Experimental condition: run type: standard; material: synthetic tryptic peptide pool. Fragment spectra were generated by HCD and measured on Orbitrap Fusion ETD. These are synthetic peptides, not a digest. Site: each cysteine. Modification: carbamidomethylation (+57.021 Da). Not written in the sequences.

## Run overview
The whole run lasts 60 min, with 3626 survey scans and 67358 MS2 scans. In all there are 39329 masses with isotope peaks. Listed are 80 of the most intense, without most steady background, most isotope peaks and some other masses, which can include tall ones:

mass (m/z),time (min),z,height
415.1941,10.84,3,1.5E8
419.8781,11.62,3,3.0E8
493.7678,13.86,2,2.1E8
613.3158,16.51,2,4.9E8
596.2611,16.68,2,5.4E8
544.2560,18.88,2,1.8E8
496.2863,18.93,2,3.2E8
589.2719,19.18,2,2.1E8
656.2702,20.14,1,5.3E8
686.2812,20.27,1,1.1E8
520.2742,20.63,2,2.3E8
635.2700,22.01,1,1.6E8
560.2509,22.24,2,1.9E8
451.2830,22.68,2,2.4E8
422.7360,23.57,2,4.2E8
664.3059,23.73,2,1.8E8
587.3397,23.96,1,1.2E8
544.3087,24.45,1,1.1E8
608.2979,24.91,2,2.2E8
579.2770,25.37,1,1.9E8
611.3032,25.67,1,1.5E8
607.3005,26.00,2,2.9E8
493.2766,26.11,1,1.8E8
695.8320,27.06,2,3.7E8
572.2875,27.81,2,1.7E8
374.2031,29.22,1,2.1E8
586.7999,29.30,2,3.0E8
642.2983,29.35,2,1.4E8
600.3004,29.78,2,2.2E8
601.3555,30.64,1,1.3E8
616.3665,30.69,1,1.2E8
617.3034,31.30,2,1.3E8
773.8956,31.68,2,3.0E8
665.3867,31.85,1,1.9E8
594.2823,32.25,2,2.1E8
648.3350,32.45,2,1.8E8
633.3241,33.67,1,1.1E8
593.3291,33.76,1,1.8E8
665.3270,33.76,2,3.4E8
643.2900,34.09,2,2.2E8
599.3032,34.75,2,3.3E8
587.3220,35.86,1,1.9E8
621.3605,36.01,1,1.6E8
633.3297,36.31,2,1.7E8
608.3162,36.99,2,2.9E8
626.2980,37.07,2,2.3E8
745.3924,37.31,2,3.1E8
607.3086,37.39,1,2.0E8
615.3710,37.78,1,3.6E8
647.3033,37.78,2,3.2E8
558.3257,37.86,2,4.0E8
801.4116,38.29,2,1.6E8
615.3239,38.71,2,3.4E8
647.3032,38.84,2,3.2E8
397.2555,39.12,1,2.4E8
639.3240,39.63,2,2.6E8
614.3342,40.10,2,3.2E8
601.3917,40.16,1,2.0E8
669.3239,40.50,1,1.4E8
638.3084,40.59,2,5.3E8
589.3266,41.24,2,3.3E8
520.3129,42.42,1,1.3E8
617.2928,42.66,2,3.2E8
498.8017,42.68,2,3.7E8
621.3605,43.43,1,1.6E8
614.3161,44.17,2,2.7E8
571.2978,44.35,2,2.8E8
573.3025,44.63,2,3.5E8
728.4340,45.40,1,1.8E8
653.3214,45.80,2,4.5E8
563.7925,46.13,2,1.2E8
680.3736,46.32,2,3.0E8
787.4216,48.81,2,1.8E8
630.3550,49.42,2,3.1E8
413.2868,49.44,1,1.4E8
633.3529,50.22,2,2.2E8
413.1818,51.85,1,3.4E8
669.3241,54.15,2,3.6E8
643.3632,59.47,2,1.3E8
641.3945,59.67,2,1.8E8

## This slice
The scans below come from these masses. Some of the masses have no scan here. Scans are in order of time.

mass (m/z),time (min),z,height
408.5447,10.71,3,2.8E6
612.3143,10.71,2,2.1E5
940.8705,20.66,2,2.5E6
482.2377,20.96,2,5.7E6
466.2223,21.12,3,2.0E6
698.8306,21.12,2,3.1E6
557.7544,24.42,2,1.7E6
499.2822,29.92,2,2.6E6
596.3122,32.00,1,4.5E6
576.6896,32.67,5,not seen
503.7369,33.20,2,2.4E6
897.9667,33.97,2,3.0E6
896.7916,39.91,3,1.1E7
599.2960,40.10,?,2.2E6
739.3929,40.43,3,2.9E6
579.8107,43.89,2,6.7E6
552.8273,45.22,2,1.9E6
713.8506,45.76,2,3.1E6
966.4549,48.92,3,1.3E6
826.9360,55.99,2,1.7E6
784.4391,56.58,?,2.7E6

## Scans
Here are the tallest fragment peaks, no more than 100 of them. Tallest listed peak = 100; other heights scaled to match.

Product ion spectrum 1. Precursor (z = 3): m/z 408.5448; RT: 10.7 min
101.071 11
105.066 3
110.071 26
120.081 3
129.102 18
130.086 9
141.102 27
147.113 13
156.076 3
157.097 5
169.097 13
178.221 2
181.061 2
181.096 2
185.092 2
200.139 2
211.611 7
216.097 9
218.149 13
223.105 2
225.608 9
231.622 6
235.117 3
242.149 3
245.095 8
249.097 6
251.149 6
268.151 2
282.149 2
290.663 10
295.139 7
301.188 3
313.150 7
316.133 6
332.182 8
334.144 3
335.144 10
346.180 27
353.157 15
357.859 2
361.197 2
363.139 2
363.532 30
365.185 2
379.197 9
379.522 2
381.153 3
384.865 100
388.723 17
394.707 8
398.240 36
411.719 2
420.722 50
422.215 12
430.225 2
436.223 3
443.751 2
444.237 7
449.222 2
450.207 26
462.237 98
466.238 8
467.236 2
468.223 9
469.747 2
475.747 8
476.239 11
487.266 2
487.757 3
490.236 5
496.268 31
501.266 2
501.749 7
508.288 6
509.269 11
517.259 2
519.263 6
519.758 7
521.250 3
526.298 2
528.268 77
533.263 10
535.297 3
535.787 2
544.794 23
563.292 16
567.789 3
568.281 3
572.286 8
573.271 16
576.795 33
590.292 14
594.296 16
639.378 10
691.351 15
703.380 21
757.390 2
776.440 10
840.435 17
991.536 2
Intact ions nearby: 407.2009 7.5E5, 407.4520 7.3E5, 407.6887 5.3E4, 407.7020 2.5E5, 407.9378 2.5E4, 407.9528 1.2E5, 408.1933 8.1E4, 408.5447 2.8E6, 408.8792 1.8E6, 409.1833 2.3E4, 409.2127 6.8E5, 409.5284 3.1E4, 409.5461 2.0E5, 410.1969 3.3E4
Sequence: APSQHLQPM[+15.9949]AK
Probability correct: 0.99
Not ruled out: none
Fragment matches:
Q immonium 101.071
H immonium 110.071
y1-18 129.102
y1-17 130.086
a2 141.102
y1 147.113
internal PS-28 157.097
b2 169.097
internal PS 185.092
y2-18 200.139
internal SQ 216.097
y2 218.149
y4^2+ 231.622
internal LQ 242.149
internal PM[+15.9949] 245.095
internal HL 251.149
internal PSQ-18 295.139
y3-64 301.188
internal PSQ 313.150
internal PM[+15.9949]A 316.133
internal SQH-18 335.144
internal SQH 353.157
y3 365.185
y10^3+ 384.865
y7-64^2+ 388.723
y4-64 398.240
y7^2+ 420.722
b8^2+ 430.225
internal PSQH 450.207
y4 462.237
internal SQHL 466.238
internal SQHL M+1 467.236
y8-17^2+ 476.239
y9-64^2+ 496.268
y9-18^2+ 519.263
y9-17^2+ 519.758
b5 521.250
y5-64 526.298
y9^2+ 528.268
y10-64^2+ 544.794
internal PSQHL 563.292
y10-18^2+ 567.789
y10-17^2+ 568.281
y5-17 573.271
y10^2+ 576.795
y5 590.292
y6-64 639.378
internal PSQHLQ 691.351
y6 703.380
y7-64 776.440
y7 840.435
y9-64 991.536

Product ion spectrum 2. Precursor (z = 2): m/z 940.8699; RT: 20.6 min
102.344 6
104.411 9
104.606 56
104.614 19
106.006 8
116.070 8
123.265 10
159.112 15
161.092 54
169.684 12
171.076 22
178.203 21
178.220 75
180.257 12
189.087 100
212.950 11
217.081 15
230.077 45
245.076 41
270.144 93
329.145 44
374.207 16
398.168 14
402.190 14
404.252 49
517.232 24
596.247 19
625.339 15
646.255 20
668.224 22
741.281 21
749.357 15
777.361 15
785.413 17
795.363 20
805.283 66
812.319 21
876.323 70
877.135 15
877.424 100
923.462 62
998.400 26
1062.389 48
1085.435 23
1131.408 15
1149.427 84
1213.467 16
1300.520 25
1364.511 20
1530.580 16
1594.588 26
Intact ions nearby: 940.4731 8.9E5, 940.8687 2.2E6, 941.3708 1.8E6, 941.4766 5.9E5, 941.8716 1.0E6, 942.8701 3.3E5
Sequence: TSVNDSQSWAHNM[+15.9949]GSED
Probability correct: 0.99
Not ruled out: none
Fragment matches:
a2 161.092
b2-18 171.076
b2 189.087
internal SE 217.081
internal ND 230.077
y2-18 245.076
b3-18 270.144
internal VND 329.145
a4 374.207
b4 402.190
b5 517.232
y6 668.224
y7-64 741.281
y7 805.283
y8-64 812.319
y8 876.323
y9-64 998.400
y9 1062.389
y10-64 1085.435
y10-18 1131.408
y10 1149.427
y12-64 1300.520
y12 1364.511

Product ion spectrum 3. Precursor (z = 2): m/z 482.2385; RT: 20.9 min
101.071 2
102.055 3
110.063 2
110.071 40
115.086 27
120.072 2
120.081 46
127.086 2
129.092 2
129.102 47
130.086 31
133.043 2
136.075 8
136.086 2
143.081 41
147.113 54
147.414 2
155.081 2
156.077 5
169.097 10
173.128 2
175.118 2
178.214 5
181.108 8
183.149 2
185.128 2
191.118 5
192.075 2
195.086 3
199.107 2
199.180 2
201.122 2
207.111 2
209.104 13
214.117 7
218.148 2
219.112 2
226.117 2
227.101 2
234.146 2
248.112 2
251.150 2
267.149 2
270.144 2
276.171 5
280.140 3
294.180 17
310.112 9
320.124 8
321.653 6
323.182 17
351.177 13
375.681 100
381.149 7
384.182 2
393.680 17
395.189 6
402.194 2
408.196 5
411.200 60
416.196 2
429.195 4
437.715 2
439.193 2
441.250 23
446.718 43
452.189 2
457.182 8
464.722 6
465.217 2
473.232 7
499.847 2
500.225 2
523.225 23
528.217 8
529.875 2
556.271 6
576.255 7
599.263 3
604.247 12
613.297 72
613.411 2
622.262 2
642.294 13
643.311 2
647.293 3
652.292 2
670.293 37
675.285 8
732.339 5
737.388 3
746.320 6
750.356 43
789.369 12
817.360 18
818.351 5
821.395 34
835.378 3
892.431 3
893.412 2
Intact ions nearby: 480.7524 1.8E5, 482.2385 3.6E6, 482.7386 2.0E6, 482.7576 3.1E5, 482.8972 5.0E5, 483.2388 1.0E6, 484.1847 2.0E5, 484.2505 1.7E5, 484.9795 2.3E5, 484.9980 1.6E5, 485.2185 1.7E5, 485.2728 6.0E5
Sequence: AAAHGDFFK
Probability correct: 0.99
Not ruled out: none
Fragment matches:
H immonium 110.071
a2 115.086
F immonium 120.081
y1-18 129.102
y1-17 130.086
b2 143.081
y1 147.113
internal AH-28 181.108
internal HG 195.086
internal AH 209.104
b3 214.117
y2-18 276.171
internal AAH 280.140
y2 294.180
internal HGD 310.112
internal GDF 320.124
a4 323.182
b4 351.177
y6^2+ 375.681
internal AHGD 381.149
y7-18^2+ 402.194
b5 408.196
y7^2+ 411.200
y8-18^2+ 437.715
y3 441.250
y8^2+ 446.718
internal HGDF 457.182
prec-18^2+ 473.232
b6 523.225
y4 556.271
y5 613.297
a7 642.294
b7 670.293
y6-18 732.339
y6 750.356
a8 789.369
b8 817.360
b8 M+1 818.351
y7 821.395
y8 892.431

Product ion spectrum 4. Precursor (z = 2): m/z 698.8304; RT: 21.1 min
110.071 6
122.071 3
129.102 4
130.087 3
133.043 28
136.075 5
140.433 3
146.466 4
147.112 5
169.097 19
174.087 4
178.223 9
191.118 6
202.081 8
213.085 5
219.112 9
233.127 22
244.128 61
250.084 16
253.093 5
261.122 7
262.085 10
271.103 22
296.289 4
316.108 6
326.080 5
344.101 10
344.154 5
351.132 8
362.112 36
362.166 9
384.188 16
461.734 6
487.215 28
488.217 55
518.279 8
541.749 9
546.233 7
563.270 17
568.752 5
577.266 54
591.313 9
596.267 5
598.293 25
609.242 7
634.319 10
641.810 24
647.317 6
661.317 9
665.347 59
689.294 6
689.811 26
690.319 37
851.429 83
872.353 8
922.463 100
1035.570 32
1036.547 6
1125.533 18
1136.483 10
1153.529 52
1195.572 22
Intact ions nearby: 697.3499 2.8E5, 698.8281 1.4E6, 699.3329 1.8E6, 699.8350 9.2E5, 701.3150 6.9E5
Sequence: NSCLAWHRGAPAG
Probability correct: 0.99
Not ruled out: none
Fragment matches:
H immonium 110.071
C(cam) immonium 133.043
internal AP 169.097
a2 174.087
b2 202.081
y3 244.128
b3-18 344.101
b3 362.112
y9^2+ 461.734
y10^2+ 518.279
b9^2+ 541.749
b5 546.233
b10-17^2+ 568.752
b10^2+ 577.266
y11^2+ 598.293
y12^2+ 641.810
b12^2+ 661.317
y7 665.347
prec-17^2+ 690.319
y8 851.429
y9 922.463
a10 1125.533
b10 1153.529
y11 1195.572

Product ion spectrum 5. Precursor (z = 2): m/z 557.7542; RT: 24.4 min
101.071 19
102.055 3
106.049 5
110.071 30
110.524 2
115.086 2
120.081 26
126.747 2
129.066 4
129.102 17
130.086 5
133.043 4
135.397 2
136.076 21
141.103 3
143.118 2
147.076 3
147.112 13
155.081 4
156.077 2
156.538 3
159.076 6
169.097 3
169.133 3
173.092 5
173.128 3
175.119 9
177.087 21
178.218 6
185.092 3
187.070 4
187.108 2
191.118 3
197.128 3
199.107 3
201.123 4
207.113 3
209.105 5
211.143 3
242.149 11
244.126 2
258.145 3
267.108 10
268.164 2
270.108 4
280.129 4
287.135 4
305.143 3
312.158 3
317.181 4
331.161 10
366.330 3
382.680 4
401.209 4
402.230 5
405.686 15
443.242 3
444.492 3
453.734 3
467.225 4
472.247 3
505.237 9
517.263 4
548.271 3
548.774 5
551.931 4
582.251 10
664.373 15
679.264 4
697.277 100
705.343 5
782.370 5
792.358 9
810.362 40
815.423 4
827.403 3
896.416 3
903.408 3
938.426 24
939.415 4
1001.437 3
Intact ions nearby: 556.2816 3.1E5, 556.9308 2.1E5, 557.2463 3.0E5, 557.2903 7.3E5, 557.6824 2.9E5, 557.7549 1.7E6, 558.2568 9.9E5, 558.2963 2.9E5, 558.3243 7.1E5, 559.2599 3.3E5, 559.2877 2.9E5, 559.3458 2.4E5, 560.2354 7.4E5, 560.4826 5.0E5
Sequence: HESLDDLQAS
Probability correct: 0.99
Not ruled out: none
Fragment matches:
Q immonium 101.071
E immonium 102.055
y1 106.049
H immonium 110.071
y2-18 159.076
internal SL-28 173.128
y2 177.087
internal SL 201.123
internal LQ 242.149
b2 267.108
y3-18 287.135
y3 305.143
y4-17 401.209
b7^2+ 405.686
b4 467.225
b9^2+ 505.237
b5 582.251
b6-18 679.264
b6 697.277
a7 782.370
b7-18 792.358
b7 810.362
b8 938.426
b8 M+1 939.415

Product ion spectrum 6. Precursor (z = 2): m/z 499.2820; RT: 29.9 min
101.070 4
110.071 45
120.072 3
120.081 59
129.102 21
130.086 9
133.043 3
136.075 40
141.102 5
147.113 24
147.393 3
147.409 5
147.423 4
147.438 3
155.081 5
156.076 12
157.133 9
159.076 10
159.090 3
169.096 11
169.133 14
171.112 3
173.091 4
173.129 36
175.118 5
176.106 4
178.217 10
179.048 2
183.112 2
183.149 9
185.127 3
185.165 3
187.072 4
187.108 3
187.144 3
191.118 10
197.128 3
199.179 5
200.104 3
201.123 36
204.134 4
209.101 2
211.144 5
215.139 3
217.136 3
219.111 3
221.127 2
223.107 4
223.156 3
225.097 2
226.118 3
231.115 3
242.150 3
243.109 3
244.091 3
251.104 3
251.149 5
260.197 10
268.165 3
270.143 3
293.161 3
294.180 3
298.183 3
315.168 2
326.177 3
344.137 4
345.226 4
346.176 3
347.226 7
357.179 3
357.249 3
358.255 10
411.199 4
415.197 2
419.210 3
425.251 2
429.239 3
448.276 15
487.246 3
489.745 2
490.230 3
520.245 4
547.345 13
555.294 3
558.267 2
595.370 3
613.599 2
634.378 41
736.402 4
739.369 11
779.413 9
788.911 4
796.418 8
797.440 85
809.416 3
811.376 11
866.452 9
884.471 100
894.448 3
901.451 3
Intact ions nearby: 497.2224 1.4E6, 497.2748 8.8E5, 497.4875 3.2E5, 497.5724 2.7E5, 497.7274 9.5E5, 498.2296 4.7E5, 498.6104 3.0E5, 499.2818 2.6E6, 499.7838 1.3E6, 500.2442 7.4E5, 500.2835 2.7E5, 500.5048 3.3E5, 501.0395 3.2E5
Sequence: ISYSVTSLK
Probability correct: 0.99
Not ruled out: none
Fragment matches:
y1-18 129.102
y1-17 130.086
Y immonium 136.075
y1 147.113
internal SV-18 169.096
a2 173.129
b2-18 183.112
internal SV 187.108
b2 201.123
internal SY-28 223.107
internal SY 251.104
y2 260.197
b3-18 346.176
y3 347.226
y4 448.276
y5 547.345
y6 634.378
y7 797.440
y8 884.471

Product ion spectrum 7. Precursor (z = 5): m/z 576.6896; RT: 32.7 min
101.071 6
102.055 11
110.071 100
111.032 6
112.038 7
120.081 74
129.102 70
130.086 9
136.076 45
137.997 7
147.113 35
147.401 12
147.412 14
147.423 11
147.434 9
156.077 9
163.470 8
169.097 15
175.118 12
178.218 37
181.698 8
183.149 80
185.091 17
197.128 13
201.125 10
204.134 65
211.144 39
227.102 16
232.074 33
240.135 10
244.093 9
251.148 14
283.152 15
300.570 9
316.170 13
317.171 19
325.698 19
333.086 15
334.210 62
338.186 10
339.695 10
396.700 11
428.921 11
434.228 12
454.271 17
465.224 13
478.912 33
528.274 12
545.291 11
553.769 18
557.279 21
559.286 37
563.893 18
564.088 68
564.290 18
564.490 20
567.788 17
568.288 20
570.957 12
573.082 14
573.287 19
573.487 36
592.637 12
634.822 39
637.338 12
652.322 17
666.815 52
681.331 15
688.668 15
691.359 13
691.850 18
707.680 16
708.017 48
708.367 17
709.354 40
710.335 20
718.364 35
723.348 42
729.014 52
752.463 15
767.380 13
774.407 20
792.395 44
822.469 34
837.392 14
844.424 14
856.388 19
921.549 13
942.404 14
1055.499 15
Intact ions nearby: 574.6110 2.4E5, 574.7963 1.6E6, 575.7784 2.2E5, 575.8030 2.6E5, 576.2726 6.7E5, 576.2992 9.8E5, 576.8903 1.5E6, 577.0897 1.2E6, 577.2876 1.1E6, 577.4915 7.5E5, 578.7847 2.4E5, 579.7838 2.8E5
Sequence: PIKDQLGSSFHSHLPELHM[+15.9949]FQTEGK
Probability correct: 0.99
Not ruled out: none
Fragment matches:
Q immonium 101.071
E immonium 102.055
H immonium 110.071
F immonium 120.081
y1-18 129.102
y1-17 130.086
y1 147.113
a2 183.149
y2 204.134
b2 211.144
b5-17^2+ 283.152
internal SHL 338.186
b6-17^2+ 339.695
y4 434.228
b4 454.271
b13^3+ 478.912
y13^3+ 528.274
y9^2+ 553.769
y14^3+ 557.279
prec-64^5+ 563.893
prec-18^5+ 573.082
prec-17^5+ 573.287
prec-17^5+ M+1 573.487
y11-64^2+ 634.822
y11^2+ 666.815
y6-18 691.359
y6 709.354
y12^2+ 723.348
y19^3+ 729.014
b14^2+ 774.407
y7-64 792.395
y7 856.388
y18-18^2+ 1055.499

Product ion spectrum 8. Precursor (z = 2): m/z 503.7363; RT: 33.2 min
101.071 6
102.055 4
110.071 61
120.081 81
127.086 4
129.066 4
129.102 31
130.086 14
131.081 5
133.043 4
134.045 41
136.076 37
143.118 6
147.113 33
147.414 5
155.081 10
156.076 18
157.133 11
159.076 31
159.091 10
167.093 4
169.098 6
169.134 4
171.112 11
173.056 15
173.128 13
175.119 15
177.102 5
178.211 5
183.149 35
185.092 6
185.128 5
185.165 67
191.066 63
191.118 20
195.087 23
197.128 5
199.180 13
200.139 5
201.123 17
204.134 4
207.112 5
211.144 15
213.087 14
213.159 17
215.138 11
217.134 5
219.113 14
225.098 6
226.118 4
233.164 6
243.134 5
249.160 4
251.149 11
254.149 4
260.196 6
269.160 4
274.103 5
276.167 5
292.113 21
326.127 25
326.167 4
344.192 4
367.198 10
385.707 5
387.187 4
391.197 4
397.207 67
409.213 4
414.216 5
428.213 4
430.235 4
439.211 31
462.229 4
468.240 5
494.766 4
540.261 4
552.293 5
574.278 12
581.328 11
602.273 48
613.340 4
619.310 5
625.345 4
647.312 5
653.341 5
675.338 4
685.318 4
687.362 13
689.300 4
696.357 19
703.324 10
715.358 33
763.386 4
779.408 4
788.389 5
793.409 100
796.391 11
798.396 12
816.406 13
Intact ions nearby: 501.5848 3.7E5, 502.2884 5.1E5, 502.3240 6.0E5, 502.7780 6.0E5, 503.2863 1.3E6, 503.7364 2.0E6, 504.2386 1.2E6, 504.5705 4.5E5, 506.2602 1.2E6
Sequence: GHMLYLTGD
Probability correct: 0.99
Not ruled out: none
Fragment matches:
H immonium 110.071
y1 134.045
Y immonium 136.076
a2 167.093
y2-18 173.056
y2 191.066
b2 195.087
y3-18 274.103
y3 292.113
b3 326.127
y4-18 387.187
b8-18^2+ 428.213
b4 439.211
a5 574.278
b5 602.273
a6 687.362
b6 715.358
b7-18 798.396
b7 816.406

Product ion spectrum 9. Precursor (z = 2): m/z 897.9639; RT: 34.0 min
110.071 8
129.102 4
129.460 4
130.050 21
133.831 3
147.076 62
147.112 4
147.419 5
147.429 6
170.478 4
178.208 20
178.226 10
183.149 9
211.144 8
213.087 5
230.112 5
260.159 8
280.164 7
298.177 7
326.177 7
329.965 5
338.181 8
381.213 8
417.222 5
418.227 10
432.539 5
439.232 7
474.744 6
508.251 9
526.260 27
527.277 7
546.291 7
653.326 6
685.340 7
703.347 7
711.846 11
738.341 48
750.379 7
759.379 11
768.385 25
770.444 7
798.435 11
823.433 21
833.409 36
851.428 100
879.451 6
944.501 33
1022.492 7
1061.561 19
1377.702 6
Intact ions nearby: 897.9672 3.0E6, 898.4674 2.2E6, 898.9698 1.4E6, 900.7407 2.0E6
Sequence: ISHTSPDIPLSTQTGIQ
Probability correct: 0.99
Not ruled out: none
Fragment matches:
H immonium 110.071
y1-17 130.050
y1 147.076
internal IP-28 183.149
internal IP 211.144
internal PD 213.087
internal TQ 230.112
y2 260.159
internal PLS-18 280.164
internal PLS 298.177
b3 338.181
y4 418.227
b4 439.232
b9^2+ 474.744
b5-18 508.251
b5 526.260
internal PLSTQ 527.277
y5 546.291
b7 738.341
b15-18^2+ 759.379
b15^2+ 768.385
a8 823.433
b8-18 833.409
b8 851.428
y9 944.501
b10 1061.561
b13 1377.702

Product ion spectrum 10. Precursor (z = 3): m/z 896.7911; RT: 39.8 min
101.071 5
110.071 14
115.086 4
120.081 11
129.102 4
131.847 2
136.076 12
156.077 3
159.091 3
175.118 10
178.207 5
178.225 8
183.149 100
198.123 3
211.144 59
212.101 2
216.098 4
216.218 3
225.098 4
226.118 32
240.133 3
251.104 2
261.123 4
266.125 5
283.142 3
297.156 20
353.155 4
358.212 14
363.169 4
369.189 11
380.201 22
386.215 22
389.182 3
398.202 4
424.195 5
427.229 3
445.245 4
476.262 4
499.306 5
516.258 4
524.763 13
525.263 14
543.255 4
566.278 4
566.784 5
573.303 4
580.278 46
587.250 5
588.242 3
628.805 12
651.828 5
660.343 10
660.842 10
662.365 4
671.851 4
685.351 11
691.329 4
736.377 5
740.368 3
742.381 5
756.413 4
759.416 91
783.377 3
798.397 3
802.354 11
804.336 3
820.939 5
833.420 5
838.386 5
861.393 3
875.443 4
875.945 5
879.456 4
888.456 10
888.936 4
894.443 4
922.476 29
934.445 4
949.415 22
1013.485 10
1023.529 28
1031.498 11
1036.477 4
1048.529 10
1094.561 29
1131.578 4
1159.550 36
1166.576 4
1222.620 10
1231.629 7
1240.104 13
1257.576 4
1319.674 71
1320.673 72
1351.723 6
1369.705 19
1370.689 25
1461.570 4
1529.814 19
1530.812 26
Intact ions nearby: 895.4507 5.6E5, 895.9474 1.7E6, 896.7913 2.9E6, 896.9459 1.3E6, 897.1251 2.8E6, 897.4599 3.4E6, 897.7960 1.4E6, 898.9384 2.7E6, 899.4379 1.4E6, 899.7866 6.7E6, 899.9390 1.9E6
Sequence: PIFSQYASHQPLPQATYPYLPNR
Probability correct: 0.99
Not ruled out: none
Fragment matches:
Q immonium 101.071
H immonium 110.071
F immonium 120.081
Y immonium 136.076
y1 175.118
a2 183.149
internal QP-28 198.123
b2 211.144
internal PN 212.101
internal SQ 216.098
internal SH 225.098
internal QP 226.118
internal YP 261.123
internal HQ 266.125
internal PQA 297.156
internal SHQ 353.155
b3 358.212
internal FSQ 363.169
y3-17 369.189
y3 386.215
internal PQAT 398.202
internal ASHQ 424.195
b4-18 427.229
b4 445.245
internal HQPL 476.262
y4 499.306
b9^2+ 516.258
b5 573.303
b10^2+ 580.278
b11^2+ 628.805
y11-17^2+ 651.828
y11^2+ 660.343
y11^2+ M+1 660.842
y5 662.365
b12^2+ 685.351
b6 736.377
y6-17 742.381
y13-18^2+ 756.413
y6 759.416
y14-17^2+ 820.939
b15^2+ 833.420
b16-17^2+ 875.443
b16-17^2+ M+1 875.945
b8 894.443
y7 922.476
b9-18 1013.485
y8 1023.529
b9 1031.498
y9 1094.561
b10 1159.550
y10 1222.620
y11 1319.674
y11 M+1 1320.673
b12 1369.705
b12 M+1 1370.689
y13 1529.814
y13 M+1 1530.812

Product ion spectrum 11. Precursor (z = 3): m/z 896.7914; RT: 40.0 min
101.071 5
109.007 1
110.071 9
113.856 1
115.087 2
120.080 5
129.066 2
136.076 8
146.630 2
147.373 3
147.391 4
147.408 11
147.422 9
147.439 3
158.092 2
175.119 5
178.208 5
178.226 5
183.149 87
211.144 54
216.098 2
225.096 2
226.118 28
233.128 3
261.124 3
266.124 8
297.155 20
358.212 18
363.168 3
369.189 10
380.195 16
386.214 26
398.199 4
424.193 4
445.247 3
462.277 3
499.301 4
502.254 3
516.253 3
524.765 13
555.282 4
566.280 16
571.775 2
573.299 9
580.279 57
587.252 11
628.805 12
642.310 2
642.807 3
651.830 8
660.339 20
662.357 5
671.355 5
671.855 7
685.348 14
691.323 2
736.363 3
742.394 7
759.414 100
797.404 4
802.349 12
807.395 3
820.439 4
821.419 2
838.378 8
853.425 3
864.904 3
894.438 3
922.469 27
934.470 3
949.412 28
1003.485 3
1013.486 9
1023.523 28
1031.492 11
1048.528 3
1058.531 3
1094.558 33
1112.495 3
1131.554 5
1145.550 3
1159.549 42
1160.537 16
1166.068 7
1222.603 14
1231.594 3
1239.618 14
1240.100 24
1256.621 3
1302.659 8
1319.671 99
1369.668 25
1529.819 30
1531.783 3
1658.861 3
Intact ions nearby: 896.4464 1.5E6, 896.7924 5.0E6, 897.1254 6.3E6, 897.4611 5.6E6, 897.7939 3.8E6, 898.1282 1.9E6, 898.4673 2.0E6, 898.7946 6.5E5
The same precursor as scan 10 and at about the same time. Shared peaks include that scan's y6, y7, y8, y9, y10, y11, y11^2+ and y13.
Sequence: PIFSQYASHQPLPQATYPYLPNR
Probability correct: 0.99
Not ruled out: none
Fragment matches:
Q immonium 101.071
H immonium 110.071
F immonium 120.080
Y immonium 136.076
y1-17 158.092
y1 175.119
a2 183.149
b2 211.144
internal SQ 216.098
internal SH 225.096
internal QP 226.118
internal YP-28 233.128
internal YP 261.124
internal HQ 266.124
internal PQA 297.155
b3 358.212
internal FSQ 363.168
y3-17 369.189
y3 386.214
internal PQAT 398.199
internal YPY 424.193
b4 445.247
y4 499.301
b9^2+ 516.253
b5-18 555.282
b10-17^2+ 571.775
b5 573.299
b10^2+ 580.279
b11^2+ 628.805
y11-17^2+ 651.830
y11^2+ 660.339
y5 662.357
b12^2+ 685.348
b6 736.363
y6-17 742.394
y6 759.414
b7 807.395
y14-18^2+ 820.439
b8 894.438
y7 922.469
a9 1003.485
b9-18 1013.486
y8 1023.523
b9 1031.492
y18^2+ 1058.531
y9 1094.558
a10 1131.554
b10 1159.549
b10 M+1 1160.537
y20^2+ 1166.068
y10 1222.603
y21^2+ 1239.618
y21^2+ M+1 1240.100
b11 1256.621
y11-17 1302.659
y11 1319.671
b12 1369.668
y13 1529.819

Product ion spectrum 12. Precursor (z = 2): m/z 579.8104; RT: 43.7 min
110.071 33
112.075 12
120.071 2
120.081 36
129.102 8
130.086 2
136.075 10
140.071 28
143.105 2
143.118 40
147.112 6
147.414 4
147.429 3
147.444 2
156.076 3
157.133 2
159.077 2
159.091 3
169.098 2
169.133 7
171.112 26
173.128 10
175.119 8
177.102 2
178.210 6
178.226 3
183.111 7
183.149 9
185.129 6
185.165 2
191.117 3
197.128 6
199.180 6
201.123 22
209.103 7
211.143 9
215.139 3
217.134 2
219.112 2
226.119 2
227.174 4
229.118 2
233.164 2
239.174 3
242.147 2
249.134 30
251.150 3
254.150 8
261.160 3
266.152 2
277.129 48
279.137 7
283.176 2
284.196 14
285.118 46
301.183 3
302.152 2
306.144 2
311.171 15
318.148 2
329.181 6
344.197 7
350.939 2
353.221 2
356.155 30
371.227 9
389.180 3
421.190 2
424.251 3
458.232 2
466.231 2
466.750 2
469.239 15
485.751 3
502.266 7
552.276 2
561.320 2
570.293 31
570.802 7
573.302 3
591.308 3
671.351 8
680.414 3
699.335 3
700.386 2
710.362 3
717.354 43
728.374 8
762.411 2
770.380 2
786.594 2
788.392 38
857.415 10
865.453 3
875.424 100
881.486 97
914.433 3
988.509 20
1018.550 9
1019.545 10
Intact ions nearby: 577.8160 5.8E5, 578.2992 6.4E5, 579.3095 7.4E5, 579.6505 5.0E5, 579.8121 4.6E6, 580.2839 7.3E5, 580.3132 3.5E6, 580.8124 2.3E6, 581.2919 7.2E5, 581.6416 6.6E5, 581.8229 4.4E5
Sequence: GLISAFTIAHE
Probability correct: 0.99
Not ruled out: none
Fragment matches:
H immonium 110.071
F immonium 120.081
a2 143.118
internal IA-28 157.133
internal SA 159.077
b2 171.112
internal IS-28 173.128
internal IS-18 183.111
internal IA 185.129
internal AF-28 191.117
internal TI-18 197.128
internal LI-28 199.180
internal IS 201.123
internal AH 209.103
internal TI 215.139
internal AF 219.112
internal LI 227.174
b3 284.196
y2 285.118
internal SAF 306.144
b4-18 353.221
y3 356.155
b4 371.227
b5-18 424.251
y4 469.239
y9-18^2+ 485.751
y5-18 552.276
prec-18^2+ 570.802
y6 717.354
y7-18 770.380
y7 788.392
y8-18 857.415
y8 875.424
y9 988.509

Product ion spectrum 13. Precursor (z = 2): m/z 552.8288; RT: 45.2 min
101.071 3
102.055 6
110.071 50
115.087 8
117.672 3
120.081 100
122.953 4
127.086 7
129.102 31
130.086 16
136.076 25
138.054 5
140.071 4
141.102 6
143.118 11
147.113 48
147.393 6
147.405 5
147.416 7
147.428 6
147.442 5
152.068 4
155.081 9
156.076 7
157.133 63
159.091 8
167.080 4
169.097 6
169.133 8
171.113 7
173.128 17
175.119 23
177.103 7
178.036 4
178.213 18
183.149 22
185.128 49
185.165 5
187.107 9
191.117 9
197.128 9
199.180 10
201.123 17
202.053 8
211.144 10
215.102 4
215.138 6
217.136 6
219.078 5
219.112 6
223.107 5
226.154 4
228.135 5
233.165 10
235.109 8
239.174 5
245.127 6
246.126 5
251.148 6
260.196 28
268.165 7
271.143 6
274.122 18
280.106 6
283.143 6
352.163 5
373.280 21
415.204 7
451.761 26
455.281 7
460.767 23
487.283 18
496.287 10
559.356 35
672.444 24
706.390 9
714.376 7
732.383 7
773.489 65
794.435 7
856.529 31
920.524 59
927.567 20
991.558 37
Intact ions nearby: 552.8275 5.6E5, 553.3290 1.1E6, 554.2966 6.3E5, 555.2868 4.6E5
Sequence: LAM[+15.9949]TIWILK
Probability correct: 0.99
Not ruled out: none
Fragment matches:
y1-18 129.102
y1-17 130.086
y1 147.113
a2 157.133
W immonium 159.091
b2 185.128
internal TI-18 197.128
internal TI 215.138
internal AM[+15.9949] 219.078
y2 260.196
b3-64 268.165
y3 373.280
b4-18 415.204
y7-18^2+ 451.761
y7^2+ 460.767
y8-18^2+ 487.283
y8^2+ 496.287
y4 559.356
y5 672.444
b6 732.383
y6 773.489
y7-64 856.529
y7 920.524
y8-64 927.567
y8 991.558

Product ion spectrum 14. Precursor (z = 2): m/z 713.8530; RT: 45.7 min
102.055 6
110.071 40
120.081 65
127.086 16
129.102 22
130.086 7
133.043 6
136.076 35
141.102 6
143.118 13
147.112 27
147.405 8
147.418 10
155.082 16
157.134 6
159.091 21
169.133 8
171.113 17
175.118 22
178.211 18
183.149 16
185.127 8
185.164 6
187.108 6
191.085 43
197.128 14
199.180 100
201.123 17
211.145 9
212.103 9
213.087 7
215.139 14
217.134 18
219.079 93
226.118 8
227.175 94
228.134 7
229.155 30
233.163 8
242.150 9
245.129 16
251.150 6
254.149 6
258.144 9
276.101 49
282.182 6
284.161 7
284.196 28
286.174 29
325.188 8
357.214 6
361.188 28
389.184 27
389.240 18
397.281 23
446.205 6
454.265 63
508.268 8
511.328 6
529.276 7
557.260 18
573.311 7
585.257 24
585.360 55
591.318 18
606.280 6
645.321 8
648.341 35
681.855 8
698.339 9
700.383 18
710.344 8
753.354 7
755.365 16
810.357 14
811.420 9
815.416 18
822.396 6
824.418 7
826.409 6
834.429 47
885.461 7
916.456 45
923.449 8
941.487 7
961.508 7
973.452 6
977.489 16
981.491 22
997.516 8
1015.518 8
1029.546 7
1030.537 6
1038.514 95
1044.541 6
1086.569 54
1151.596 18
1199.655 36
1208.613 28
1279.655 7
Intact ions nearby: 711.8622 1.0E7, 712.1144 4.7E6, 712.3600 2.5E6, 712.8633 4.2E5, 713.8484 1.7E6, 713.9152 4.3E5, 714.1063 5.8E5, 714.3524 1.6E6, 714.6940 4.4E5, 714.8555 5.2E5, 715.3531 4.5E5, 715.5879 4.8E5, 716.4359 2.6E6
Sequence: M[+15.9949]AGLGFWGHPAGPL
Probability correct: 0.99
Not ruled out: none
Fragment matches:
H immonium 110.071
F immonium 120.081
b2-64 155.082
W immonium 159.091
a2 191.085
y2-18 211.145
b3-64 212.103
b2 219.079
internal PAG 226.118
internal GLG 228.134
y2 229.155
internal AGL 242.150
b3 276.101
y3 286.174
b4-64 325.188
y4 357.214
a4 361.188
b4 389.184
b5 446.205
y5 454.265
b6-64 529.276
y6 591.318
y7 648.341
prec-64^2+ 681.855
y8 834.429
y9 981.491
y10 1038.514
y11 1151.596
y12 1208.613
y13 1279.655

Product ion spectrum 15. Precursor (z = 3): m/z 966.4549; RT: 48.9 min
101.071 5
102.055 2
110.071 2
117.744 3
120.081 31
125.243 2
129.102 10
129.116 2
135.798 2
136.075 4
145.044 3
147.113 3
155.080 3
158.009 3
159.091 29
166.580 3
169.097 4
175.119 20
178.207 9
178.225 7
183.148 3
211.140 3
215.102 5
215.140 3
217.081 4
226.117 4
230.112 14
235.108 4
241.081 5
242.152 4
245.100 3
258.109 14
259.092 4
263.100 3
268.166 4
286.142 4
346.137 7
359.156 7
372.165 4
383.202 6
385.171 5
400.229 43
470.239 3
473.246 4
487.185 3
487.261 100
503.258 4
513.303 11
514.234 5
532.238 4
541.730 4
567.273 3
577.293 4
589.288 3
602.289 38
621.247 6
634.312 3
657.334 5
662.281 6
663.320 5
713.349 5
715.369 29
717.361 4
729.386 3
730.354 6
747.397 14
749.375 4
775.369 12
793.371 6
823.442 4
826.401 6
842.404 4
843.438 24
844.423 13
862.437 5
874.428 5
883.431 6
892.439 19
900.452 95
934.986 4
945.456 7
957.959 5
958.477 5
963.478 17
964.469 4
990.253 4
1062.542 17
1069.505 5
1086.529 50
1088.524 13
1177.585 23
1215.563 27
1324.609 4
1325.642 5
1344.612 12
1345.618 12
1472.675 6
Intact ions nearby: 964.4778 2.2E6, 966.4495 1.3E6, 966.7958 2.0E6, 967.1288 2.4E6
Sequence: ESVSFKDVAVDFTQEEWGQLDSPQR
Probability correct: 0.99
Not ruled out: none
Fragment matches:
Q immonium 101.071
a1 102.055
F immonium 120.081
R immonium 129.116
W immonium 159.091
y1 175.119
internal DV 215.102
b2 217.081
internal PQ 226.117
internal TQ 230.112
internal SF 235.108
internal EE-18 241.081
internal QL 242.152
internal QE 258.109
internal EE 259.092
internal DF 263.100
internal DVA 286.142
internal TQE 359.156
internal WGQ 372.165
y3-17 383.202
b4-18 385.171
y3 400.229
y4-17 470.239
y4 487.261
b5-18 532.238
b11^2+ 589.288
y5 602.289
b13^2+ 713.349
y6 715.369
b7-18 775.369
b7 793.371
y7-17 826.401
y7 843.438
b8-18 874.428
y8-17 883.431
b8 892.439
y8 900.452
b9-18 945.456
b9 963.478
b9 M+1 964.469
b10 1062.542
y9-17 1069.505
y9 1086.529
b11 1177.585
y10 1215.563
y11 1344.612
y11 M+1 1345.618
y12 1472.675

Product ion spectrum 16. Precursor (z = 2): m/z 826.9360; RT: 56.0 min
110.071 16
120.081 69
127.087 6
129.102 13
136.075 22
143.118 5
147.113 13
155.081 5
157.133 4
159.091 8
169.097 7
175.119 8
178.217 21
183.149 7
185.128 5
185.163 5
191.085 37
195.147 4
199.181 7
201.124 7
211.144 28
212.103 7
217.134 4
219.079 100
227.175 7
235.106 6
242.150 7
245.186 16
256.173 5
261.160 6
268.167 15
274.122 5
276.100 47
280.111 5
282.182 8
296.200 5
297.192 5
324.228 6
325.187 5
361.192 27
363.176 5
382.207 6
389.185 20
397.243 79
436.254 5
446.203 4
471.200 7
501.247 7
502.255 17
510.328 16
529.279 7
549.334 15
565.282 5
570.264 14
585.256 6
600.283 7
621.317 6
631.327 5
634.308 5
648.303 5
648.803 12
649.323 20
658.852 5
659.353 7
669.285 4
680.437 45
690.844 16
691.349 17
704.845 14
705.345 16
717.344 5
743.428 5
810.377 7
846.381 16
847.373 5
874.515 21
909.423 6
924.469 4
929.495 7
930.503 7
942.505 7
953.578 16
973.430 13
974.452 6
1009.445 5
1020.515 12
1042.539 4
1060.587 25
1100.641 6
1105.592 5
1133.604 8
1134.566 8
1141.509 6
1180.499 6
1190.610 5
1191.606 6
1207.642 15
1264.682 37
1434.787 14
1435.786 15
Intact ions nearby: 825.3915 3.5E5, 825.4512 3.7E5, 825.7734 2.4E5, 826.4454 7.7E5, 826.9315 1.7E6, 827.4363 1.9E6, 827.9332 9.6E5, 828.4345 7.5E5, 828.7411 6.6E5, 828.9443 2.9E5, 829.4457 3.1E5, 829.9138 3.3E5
Against scan 14, this peptide measures about 226.17 Da heavier. Recurring here: that scan's b2, b3, b4 and b5. Moved by the same mass: that scan's y5 to 680.437 (y7 here), y7 to 874.515 (y9 here), y8 to 1060.587 (y10 here), y10 to 1264.682 (y12 here), y12 to 1434.787 (y14 here).
Sequence: M[+15.9949]AGLGFWGHPAGPLLL
Probability correct: 0.99
Not ruled out: none
Fragment matches:
H immonium 110.071
F immonium 120.081
b2-64 155.081
W immonium 159.091
internal PA 169.097
internal PL-28 183.149
a2 191.085
internal PL 211.144
b3-64 212.103
b2 219.079
y2-18 227.175
internal AGL 242.150
y2 245.186
internal GPL 268.167
b3 276.100
internal PLL 324.228
b4-64 325.187
a4 361.192
internal GHPA 363.176
b5-64 382.207
b4 389.185
internal PAGPL 436.254
b5 446.203
b6-64 529.279
internal PAGPLL 549.334
b13^2+ 648.303
y7 680.437
b14^2+ 704.845
b14^2+ M+1 705.345
y9 874.515
b9-64 909.423
b9 973.430
y10 1060.587
b11 1141.509
y12 1264.682
y14 1434.787
y14 M+1 1435.786

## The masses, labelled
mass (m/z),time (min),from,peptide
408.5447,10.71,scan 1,APSQHLQPM[+15.9949]AK
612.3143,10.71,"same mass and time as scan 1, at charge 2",APSQHLQPM[+15.9949]AK
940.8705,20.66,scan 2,TSVNDSQSWAHNM[+15.9949]GSED
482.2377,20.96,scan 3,AAAHGDFFK
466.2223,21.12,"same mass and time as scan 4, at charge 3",NSCLAWHRGAPAG
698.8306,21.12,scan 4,NSCLAWHRGAPAG
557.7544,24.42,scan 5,HESLDDLQAS
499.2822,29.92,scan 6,ISYSVTSLK
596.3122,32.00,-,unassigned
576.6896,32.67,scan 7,PIKDQLGSSFHSHLPELHM[+15.9949]FQTEGK
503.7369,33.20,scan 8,GHMLYLTGD
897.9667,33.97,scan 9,ISHTSPDIPLSTQTGIQ
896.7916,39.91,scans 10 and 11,PIFSQYASHQPLPQATYPYLPNR
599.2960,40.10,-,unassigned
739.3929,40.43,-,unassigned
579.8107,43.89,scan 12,GLISAFTIAHE
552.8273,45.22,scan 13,LAM[+15.9949]TIWILK
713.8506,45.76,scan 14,M[+15.9949]AGLGFWGHPAGPL
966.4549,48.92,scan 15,ESVSFKDVAVDFTQEEWGQLDSPQR
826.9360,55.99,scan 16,M[+15.9949]AGLGFWGHPAGPLLL
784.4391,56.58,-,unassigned